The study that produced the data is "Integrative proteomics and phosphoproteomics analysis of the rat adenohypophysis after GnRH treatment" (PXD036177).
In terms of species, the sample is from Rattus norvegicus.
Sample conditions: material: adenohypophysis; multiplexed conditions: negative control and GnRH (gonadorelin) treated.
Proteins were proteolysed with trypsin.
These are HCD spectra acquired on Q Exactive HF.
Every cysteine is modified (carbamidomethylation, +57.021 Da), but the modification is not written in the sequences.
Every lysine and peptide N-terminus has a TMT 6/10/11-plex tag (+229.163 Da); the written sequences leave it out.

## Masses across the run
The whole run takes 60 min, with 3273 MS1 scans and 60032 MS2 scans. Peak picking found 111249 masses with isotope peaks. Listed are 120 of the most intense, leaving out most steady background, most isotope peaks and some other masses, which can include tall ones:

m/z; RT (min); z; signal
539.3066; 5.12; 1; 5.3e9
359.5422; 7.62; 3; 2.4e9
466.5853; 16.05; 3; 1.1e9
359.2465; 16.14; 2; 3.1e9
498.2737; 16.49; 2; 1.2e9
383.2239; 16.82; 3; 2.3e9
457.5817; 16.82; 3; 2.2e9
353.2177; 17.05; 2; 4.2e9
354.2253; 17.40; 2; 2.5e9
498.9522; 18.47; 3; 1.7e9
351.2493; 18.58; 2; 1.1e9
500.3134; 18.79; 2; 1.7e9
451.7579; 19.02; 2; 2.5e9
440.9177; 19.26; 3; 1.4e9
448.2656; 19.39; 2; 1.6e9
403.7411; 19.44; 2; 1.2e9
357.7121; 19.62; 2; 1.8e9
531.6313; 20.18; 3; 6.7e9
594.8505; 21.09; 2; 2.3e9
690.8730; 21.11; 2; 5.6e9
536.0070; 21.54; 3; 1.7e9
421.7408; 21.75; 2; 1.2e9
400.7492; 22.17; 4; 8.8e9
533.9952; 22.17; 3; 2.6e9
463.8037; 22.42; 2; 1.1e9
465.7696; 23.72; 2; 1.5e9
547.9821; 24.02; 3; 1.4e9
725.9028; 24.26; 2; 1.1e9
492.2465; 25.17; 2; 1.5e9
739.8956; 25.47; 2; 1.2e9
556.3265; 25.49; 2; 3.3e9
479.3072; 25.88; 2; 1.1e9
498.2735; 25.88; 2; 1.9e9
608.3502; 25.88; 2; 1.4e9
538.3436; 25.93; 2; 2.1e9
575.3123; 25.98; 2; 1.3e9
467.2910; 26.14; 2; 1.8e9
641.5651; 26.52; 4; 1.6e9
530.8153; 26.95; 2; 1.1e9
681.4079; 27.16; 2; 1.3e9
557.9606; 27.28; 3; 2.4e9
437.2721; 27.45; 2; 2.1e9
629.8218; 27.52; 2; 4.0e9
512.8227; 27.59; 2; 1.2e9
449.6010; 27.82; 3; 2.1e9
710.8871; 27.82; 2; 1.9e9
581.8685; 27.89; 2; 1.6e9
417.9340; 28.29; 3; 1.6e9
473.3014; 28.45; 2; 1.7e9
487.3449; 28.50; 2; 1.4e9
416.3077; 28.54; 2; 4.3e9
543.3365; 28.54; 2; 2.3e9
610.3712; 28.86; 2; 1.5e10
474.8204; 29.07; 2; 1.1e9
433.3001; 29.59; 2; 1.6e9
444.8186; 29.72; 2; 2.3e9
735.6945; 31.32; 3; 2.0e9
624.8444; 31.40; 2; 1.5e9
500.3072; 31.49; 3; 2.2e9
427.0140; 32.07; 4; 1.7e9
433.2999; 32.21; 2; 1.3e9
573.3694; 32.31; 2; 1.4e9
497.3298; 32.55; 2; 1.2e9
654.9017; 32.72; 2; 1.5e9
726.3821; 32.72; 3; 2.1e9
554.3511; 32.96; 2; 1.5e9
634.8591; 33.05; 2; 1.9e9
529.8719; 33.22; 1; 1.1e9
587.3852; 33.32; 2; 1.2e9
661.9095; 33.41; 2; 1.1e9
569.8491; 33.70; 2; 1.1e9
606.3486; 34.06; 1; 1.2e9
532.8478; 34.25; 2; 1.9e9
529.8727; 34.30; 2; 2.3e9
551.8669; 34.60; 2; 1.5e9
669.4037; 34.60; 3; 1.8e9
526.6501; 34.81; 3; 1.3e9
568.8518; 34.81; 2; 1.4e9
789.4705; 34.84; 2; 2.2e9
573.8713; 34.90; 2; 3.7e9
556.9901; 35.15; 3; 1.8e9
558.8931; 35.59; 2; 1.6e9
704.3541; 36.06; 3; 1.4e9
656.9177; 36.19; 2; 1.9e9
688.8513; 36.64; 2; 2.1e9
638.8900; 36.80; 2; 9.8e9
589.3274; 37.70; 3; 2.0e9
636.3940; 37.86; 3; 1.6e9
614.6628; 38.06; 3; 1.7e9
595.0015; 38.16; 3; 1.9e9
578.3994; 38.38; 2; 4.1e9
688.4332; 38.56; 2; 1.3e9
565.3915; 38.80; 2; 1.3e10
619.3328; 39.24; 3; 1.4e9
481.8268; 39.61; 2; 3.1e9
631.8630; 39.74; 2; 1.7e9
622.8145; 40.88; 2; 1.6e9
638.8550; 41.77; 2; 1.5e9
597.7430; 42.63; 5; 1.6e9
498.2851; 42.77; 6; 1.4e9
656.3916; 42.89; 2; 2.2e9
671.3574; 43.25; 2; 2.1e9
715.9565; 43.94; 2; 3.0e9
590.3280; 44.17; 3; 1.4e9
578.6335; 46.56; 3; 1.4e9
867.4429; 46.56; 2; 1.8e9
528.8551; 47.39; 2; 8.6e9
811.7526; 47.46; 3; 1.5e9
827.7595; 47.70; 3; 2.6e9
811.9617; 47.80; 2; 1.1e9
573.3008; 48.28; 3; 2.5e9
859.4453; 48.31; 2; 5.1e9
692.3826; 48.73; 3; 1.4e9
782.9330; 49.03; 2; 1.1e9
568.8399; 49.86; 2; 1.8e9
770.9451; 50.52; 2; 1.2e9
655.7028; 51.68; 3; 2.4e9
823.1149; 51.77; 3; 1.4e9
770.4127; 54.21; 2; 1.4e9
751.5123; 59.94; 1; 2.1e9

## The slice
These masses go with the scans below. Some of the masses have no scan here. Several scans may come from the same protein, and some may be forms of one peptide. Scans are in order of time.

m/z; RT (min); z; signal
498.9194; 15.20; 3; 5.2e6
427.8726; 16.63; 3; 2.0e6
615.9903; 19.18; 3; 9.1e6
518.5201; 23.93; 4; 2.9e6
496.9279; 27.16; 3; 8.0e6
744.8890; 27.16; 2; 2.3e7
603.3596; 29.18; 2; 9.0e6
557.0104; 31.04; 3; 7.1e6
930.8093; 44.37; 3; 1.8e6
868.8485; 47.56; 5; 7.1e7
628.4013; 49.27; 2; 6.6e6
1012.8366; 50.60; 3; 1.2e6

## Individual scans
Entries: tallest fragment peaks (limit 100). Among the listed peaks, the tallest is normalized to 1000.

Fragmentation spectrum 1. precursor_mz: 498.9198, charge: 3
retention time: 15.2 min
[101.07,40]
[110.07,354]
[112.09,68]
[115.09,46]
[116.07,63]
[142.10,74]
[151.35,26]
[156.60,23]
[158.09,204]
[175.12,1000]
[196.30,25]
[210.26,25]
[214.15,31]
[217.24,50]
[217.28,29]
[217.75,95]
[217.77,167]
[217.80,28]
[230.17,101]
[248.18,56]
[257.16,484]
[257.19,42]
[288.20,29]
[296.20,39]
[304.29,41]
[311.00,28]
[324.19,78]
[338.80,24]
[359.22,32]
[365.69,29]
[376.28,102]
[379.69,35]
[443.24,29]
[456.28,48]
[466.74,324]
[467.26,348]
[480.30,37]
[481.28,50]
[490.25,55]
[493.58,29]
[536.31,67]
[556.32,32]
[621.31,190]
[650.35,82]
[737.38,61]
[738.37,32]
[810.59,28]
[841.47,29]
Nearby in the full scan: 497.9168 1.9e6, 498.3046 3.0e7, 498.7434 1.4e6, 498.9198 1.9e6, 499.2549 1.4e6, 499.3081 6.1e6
Candidates: {"EFDHSNCK": 0.99}
Protein: Leucine-rich repeat-containing protein 42 (Lrrc42, Q4KM95)
Peaks accounted for: immonium H 110.07, cleaved tag 230.17, b1 359.22, y1 376.28, b4++ 379.69, y2 536.31, b3 621.31, y3 650.35, y4 737.38

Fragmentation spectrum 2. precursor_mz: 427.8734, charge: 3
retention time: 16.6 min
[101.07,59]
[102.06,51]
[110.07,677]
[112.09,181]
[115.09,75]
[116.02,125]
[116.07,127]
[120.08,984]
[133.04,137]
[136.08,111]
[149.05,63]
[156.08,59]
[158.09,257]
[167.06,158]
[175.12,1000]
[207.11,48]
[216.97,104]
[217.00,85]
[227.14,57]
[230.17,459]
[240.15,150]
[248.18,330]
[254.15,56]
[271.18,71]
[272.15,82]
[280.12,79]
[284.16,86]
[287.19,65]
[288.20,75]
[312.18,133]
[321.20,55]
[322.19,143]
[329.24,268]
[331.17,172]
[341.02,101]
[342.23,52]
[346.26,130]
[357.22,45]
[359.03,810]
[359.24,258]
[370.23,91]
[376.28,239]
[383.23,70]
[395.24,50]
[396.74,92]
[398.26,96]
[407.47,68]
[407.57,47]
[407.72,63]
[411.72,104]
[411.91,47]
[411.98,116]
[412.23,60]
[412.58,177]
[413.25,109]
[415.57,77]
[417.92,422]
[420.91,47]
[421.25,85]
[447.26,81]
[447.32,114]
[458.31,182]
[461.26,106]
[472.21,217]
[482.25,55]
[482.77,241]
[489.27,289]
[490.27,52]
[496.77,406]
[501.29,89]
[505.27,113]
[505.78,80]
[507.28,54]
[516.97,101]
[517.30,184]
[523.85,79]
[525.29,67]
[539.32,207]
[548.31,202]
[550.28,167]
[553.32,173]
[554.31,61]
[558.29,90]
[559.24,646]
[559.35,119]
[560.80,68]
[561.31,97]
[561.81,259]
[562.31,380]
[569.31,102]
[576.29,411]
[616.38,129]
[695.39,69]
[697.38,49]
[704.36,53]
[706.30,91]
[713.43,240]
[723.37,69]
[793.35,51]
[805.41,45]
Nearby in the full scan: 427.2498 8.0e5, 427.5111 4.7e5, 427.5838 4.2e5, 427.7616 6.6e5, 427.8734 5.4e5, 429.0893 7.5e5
Candidates: {"VCSFSCHR": 0.99}
Protein: Tensin 1 (Tns1, A0A8I6A656)
Peaks accounted for: immonium H 110.07, immonium R-NH3 112.09, immonium F 120.08, immonium C(cam) 133.04, y1-NH3 158.09, y1 175.12, cleaved tag 230.17, y4++ 280.12, y2 312.18, b1 329.24, y3 472.21, b2 489.27, a3 548.31, b3-H2O 558.29, y4 559.24, y5 706.30, b4 723.37, y6 793.35

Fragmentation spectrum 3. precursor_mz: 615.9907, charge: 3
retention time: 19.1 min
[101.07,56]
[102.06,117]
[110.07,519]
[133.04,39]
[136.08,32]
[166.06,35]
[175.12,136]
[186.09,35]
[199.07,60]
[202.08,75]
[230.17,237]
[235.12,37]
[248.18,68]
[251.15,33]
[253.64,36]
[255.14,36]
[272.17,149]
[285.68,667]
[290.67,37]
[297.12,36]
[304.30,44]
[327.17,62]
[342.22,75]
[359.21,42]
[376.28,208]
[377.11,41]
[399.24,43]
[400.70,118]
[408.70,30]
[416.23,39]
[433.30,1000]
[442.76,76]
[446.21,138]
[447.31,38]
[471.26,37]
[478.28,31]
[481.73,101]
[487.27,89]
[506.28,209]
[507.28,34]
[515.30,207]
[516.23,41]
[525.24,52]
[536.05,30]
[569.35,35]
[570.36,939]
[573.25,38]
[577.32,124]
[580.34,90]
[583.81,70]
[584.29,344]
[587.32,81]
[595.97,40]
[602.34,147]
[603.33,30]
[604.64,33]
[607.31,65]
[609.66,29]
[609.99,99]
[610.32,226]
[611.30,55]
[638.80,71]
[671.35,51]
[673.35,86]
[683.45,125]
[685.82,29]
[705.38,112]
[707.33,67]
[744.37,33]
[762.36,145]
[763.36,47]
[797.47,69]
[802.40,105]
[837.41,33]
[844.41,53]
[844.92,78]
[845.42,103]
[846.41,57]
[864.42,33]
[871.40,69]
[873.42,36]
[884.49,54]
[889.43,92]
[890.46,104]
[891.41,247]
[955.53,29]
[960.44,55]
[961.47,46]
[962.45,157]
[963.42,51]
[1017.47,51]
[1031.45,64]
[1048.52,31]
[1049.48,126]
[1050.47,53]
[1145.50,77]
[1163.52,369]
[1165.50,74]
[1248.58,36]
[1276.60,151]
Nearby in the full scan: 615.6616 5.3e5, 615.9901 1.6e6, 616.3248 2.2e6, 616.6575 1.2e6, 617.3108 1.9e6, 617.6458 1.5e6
Candidates: {"EGVSCEASNIHGK": 0.99}
Protein: Basal cell adhesion molecule (Bcam, Q9ESS6)
Peaks accounted for: immonium E 102.06, immonium H 110.07, immonium C(cam) 133.04, int SN 202.08, cleaved tag 230.17, int IH 251.15, y3++ 285.68, y4++ 342.22, b1 359.21, y1 376.28, int SCE 377.11, y5++ 399.24, b2 416.23, y2 433.30, y6++ 442.76, y7++ 478.28, b3 515.30, y3 570.36, b4 602.34, parent-H2O+++ 609.99, parent-NH3+++ 610.32, y4 683.45, b11++ 707.33, y12++ 744.37, b5 762.36, y5 797.47, b6 891.41, b7 962.45, b8-H2O 1031.45, b8 1049.48, b9-H2O 1145.50, b9 1163.52, b10 1276.60

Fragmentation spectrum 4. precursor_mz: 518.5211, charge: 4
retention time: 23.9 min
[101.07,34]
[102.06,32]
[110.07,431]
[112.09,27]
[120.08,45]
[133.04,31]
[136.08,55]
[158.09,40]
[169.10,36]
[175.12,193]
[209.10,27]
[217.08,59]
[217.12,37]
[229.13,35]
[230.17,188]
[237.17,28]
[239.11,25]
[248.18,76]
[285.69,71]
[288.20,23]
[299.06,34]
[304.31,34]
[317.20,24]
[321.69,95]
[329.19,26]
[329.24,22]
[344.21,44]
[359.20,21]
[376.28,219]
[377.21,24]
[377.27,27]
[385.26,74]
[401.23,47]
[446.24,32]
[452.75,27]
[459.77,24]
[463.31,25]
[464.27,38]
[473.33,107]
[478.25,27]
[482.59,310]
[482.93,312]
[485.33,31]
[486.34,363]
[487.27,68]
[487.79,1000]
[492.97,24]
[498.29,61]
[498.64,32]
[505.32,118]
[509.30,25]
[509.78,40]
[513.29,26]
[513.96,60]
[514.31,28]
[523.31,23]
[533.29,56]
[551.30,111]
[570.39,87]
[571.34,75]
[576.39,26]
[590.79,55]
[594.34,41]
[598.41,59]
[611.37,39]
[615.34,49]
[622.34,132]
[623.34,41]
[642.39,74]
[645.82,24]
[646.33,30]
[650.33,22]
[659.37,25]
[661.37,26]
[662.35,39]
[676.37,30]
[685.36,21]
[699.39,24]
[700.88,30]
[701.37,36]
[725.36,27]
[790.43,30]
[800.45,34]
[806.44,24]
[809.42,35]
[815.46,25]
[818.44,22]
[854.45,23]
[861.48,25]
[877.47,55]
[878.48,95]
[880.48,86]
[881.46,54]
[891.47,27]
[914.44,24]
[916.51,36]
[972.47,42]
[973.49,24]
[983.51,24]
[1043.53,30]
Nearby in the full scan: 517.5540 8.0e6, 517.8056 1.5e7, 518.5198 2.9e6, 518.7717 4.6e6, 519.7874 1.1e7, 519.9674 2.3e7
Candidates: {"SFSAPATHAYGHETPLR": 0.99}
Protein: Tensin 1 (Tns1, A0A8I6A656)
Peaks accounted for: immonium E 102.06, immonium H 110.07, immonium R-NH3 112.09, immonium F 120.08, immonium Y 136.08, y1-NH3 158.09, y1 175.12, cleaved tag 230.17, y2 288.20, b1 317.20, y3 385.26, b2 464.27, a3 523.31, b3-H2O 533.29, b3 551.30, y10++ 590.79, a4 594.34, y5 615.34, b4 622.34, b5-H2O 701.37, y13++ 725.36, b6 790.43, y7 809.42, b7 891.47, y8 972.47, y9 1043.53

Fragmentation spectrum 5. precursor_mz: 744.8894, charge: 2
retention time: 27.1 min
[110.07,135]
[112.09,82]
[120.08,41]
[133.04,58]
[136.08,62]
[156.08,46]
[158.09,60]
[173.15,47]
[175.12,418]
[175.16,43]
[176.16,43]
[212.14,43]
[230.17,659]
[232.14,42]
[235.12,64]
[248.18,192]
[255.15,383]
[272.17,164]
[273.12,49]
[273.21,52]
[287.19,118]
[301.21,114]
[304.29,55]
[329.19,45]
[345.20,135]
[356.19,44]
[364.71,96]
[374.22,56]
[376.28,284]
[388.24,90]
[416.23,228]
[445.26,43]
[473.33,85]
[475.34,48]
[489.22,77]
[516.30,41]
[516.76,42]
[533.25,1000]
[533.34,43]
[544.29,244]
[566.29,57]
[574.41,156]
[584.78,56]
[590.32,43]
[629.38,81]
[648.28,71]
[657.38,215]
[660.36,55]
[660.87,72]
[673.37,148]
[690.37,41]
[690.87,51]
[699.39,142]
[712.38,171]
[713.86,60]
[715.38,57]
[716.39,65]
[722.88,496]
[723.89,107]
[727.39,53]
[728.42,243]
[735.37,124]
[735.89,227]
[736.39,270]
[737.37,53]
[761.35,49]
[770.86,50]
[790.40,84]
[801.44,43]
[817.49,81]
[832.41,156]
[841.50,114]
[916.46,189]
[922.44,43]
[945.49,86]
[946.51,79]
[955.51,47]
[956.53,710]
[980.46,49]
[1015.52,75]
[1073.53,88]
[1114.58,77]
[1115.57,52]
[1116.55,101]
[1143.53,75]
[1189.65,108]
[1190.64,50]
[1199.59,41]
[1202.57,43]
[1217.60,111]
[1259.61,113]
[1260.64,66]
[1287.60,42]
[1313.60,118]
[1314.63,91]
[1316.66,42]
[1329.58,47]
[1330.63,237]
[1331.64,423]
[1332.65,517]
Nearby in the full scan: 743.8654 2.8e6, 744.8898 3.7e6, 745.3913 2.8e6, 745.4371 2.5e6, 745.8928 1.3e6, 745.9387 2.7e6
Candidates: {"GEQIALDCTPR": 0.99}
Protein: Basal cell adhesion molecule (Bcam, Q9ESS6)
Peaks accounted for: immonium R-NH3 112.09, immonium C(cam) 133.04, y1-NH3 158.09, y1 175.12, cleaved tag 230.17, y2-NH3 255.15, y2 272.17, b1 287.19, y3-NH3 356.19, a2 388.24, b2 416.23, a3 516.30, y4 533.25, b3 544.29, y5 648.28, b4 657.38, b5 728.42, parent-H2O++ 735.89, parent-H2O++ M+1 736.39, y6 761.35, y7 832.41, b6 841.50, y8 945.49, b7 956.53, y9 1073.53, b8 1116.55, b9-H2O 1199.59, y10 1202.57, b9 1217.60
Probable second peptide in the scan: ASGVEGADVVK (2+), giving y1 376.28, b3 445.26, y2 475.34, y3 574.41, b5 673.37, b8 916.46, b9 1015.52

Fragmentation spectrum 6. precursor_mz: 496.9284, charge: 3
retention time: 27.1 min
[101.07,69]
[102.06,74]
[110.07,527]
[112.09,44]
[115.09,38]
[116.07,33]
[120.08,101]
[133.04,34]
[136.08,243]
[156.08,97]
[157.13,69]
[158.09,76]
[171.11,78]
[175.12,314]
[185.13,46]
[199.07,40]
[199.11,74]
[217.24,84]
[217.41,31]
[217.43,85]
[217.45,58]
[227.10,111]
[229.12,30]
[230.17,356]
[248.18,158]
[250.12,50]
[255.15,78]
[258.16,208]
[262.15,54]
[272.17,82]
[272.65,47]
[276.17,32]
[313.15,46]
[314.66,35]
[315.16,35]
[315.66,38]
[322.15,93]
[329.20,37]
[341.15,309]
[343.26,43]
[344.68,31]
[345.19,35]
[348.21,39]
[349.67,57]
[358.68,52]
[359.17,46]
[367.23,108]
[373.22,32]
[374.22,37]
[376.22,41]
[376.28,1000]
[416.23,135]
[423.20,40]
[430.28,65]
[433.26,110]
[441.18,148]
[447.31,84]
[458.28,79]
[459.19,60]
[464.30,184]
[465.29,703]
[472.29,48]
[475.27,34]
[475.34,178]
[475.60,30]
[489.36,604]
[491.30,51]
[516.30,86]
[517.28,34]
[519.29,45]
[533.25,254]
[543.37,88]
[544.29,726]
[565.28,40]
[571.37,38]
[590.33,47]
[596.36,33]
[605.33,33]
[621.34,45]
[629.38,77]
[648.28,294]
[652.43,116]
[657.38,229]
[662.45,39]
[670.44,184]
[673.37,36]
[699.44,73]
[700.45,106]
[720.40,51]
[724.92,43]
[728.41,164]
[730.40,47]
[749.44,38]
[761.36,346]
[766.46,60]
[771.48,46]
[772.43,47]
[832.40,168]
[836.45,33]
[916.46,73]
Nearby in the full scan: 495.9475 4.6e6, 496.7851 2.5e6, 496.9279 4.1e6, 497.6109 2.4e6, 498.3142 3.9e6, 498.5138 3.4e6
Same neutral mass as scan 5, at another charge and at about the same time. Recurring here: that scan's b4, b5, y1, y2, y4, y5, y6 and y7.
Candidates: {"GEQIALDCTPR": 0.99}
Protein: Basal cell adhesion molecule (Bcam, Q9ESS6)
Peaks accounted for: immonium Q 101.07, immonium E 102.06, immonium R-NH3 112.09, immonium C(cam) 133.04, y1-NH3 158.09, y1 175.12, cleaved tag 230.17, y2-NH3 255.15, y2 272.17, y3 373.22, b2 416.23, a3 516.30, y4 533.25, b3 544.29, a4 629.38, y5 648.28, b4 657.38, b5 728.41, y6 761.36, y7 832.40

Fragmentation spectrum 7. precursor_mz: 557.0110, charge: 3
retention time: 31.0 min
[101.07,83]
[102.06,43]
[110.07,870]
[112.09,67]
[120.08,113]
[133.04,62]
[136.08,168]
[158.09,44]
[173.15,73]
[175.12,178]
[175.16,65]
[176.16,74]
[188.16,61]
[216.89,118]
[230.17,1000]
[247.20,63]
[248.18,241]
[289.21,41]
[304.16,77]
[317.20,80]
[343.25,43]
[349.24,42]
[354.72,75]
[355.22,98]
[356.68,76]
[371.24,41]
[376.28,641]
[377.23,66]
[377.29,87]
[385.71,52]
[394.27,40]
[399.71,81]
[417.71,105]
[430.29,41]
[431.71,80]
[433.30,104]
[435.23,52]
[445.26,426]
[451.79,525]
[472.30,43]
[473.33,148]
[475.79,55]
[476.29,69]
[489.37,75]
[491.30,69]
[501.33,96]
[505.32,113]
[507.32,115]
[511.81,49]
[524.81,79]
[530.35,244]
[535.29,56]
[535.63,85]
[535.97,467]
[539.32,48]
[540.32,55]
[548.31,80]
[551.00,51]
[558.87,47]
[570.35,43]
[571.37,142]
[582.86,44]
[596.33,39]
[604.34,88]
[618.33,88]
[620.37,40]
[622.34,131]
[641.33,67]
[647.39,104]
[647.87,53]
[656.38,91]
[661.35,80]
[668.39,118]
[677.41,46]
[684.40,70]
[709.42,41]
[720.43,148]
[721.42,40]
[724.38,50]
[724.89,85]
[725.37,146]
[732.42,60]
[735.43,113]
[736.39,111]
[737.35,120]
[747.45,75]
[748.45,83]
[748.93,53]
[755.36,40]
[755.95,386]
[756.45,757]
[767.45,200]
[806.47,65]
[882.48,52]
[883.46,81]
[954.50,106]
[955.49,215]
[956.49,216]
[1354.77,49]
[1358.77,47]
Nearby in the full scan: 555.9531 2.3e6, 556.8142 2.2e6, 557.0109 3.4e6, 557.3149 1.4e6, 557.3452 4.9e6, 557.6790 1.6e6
Candidates: {"SLKDVYEK": 0.99}
Protein: Ankyrin repeat and MYND domain containing 2 (Ankmy2, A0ABK0LW01)
Peaks accounted for: immonium E 102.06, immonium Y 136.08, cleaved tag 230.17, a1 289.21, b1 317.20, y1 376.28, b3++ 394.27, b2 430.29, b4++ 451.79, b5++ 501.33, y2 505.32, parent-H2O+++ 551.00, b6++ 582.86, y6++ 620.37, b7++ 647.39, y3 668.39, y4 767.45, y5 882.48

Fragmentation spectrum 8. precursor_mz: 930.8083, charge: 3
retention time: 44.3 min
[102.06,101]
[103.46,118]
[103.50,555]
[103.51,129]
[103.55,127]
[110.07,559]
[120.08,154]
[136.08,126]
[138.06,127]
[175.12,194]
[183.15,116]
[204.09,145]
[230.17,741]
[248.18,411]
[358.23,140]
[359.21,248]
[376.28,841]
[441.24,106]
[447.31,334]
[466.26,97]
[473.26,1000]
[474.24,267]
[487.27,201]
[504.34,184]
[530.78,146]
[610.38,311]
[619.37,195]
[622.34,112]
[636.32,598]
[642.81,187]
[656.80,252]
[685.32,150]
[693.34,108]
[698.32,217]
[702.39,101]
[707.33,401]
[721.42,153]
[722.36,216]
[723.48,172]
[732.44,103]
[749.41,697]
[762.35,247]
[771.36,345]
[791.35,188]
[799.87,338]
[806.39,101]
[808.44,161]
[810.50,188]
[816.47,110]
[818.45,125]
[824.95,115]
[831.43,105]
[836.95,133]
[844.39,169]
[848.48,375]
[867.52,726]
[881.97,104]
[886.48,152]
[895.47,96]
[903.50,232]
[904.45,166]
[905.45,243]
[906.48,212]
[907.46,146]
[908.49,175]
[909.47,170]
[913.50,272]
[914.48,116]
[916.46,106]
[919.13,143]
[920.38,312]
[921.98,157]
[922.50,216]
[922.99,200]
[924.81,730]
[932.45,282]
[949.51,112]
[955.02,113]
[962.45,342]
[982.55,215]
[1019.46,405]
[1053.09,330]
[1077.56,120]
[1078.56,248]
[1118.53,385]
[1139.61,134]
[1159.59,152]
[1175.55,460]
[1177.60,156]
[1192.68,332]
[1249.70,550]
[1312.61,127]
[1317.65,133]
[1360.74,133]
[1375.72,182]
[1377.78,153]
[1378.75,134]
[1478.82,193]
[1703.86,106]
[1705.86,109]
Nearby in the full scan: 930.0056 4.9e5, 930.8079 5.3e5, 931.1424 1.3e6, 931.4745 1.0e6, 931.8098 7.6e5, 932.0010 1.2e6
Candidates: {"EDGMEEVVGHTQGPLDGSLYAK": 0.99}
Protein: Tensin 1 (Tns1, A0A8I6A656)
Peaks accounted for: immonium E 102.06, immonium H 110.07, immonium Y 136.08, cleaved tag 230.17, b1 359.21, y1 376.28, y2 447.31, b2 474.24, y3 610.38, b10++ 656.80, b11-H2O++ 698.32, b11++ 707.33, b12-H2O++ 762.35, b12++ 771.36, b5 791.35, b13++ 799.87, y13++ 808.44, y5 810.50, y14++ 836.95, y6 867.52, y15++ 886.48, b6 920.38, parent-H2O+++ 924.81, b16++ 962.45, y7 982.55, b7 1019.46, b8 1118.53, b9 1175.55, y9 1192.68, y10 1249.70, b10 1312.61, y11-NH3 1360.74, y11 1377.78, y12 1478.82

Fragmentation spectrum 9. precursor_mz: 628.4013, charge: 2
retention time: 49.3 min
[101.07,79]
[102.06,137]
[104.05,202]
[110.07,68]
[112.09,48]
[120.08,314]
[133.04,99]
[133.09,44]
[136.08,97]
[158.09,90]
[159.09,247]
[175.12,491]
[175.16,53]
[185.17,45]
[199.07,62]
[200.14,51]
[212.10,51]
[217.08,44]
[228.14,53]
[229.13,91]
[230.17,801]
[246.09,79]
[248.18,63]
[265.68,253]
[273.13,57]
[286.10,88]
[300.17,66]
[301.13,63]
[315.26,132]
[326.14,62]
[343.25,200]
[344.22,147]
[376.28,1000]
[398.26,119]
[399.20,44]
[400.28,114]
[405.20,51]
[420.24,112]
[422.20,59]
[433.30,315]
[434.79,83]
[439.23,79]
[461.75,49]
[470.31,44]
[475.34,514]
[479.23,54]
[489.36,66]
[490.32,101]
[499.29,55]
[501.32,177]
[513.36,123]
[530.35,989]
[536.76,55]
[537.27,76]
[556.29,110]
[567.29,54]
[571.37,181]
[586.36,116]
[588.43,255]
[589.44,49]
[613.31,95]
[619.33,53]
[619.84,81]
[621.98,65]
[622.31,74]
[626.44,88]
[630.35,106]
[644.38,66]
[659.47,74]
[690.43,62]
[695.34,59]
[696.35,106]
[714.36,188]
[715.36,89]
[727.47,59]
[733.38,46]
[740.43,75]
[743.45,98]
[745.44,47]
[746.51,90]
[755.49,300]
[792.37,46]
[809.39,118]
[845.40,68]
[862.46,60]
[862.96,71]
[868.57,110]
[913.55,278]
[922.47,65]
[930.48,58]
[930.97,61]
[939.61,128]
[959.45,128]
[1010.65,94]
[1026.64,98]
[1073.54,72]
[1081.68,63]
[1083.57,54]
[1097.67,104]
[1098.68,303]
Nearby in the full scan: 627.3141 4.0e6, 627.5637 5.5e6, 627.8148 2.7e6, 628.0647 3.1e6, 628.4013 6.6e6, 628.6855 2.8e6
Candidates: {"IGILDINLR": 0.50}
Protein: Coiled-coil domain containing 146 (Ccdc146, A0A8I6GH17), if the peptide is right
Peaks accounted for: immonium R-NH3 112.09, y1-NH3 158.09, y1 175.12, cleaved tag 230.17, a1 315.26, b1 343.25, b2 400.28, b3 513.36, b4 626.44, y8 913.55, b8 1081.68
Probable second peptide in the scan: NPDGTMNLMNWECAIPGK (4+), giving y1 376.28, y2 433.30, y3 530.35, b3 556.29, b5 714.36, b7 959.45

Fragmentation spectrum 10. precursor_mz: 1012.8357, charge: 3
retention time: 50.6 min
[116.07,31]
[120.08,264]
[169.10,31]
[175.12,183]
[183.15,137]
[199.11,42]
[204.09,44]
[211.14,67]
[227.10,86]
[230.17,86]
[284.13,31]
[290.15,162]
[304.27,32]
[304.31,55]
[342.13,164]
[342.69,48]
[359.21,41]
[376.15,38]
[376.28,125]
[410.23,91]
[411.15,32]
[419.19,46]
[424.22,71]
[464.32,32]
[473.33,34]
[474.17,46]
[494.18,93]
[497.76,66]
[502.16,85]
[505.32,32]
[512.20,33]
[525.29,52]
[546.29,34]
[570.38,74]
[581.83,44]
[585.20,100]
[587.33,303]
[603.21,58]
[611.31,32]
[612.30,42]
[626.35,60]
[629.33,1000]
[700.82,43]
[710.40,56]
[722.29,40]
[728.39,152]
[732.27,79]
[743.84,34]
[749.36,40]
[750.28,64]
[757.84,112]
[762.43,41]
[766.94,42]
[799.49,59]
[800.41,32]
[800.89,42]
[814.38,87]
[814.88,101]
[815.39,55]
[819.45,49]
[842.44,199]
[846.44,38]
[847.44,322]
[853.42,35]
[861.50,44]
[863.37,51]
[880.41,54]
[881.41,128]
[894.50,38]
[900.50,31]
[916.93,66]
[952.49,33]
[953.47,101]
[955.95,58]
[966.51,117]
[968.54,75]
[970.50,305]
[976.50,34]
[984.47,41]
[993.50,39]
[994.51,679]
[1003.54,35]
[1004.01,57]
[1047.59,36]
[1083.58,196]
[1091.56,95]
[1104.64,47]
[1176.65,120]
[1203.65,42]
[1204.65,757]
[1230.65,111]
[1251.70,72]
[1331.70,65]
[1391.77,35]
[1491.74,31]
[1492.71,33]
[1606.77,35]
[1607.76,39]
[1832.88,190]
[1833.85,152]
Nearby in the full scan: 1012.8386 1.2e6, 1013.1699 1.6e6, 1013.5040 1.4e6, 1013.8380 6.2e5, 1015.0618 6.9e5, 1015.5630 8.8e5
Candidates: no reliable match

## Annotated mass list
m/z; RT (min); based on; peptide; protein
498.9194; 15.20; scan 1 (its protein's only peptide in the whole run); EFDHSNCK; Lrrc42 (rests on one peptide)
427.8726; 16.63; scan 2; VCSFSCHR; Tns1
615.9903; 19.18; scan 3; EGVSCEASNIHGK; Bcam
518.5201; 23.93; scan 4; SFSAPATHAYGHETPLR; Tns1
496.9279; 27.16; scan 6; GEQIALDCTPR; Bcam
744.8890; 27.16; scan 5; GEQIALDCTPR; Bcam
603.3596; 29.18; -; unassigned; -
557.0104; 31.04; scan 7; SLKDVYEK; Ankmy2
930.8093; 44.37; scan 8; EDGMEEVVGHTQGPLDGSLYAK; Tns1
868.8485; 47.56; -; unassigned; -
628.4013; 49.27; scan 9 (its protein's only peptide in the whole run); IGILDINLR (uncertain); Ccdc146, if the peptide is right (rests on one peptide)
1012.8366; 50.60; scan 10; unassigned; -

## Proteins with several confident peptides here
- Scans 2, 4 and 8: 3 peptides of Tensin 1 (Tns1, A0A8I6A656). These scans cover residues 91-98, 520-541 and 1227-1243 of its 1916 residues.
- Scans 3, 5 and 6: 2 peptides of Basal cell adhesion molecule (Bcam, Q9ESS6). These scans cover residues 40-50 and 514-526 of its 624 residues.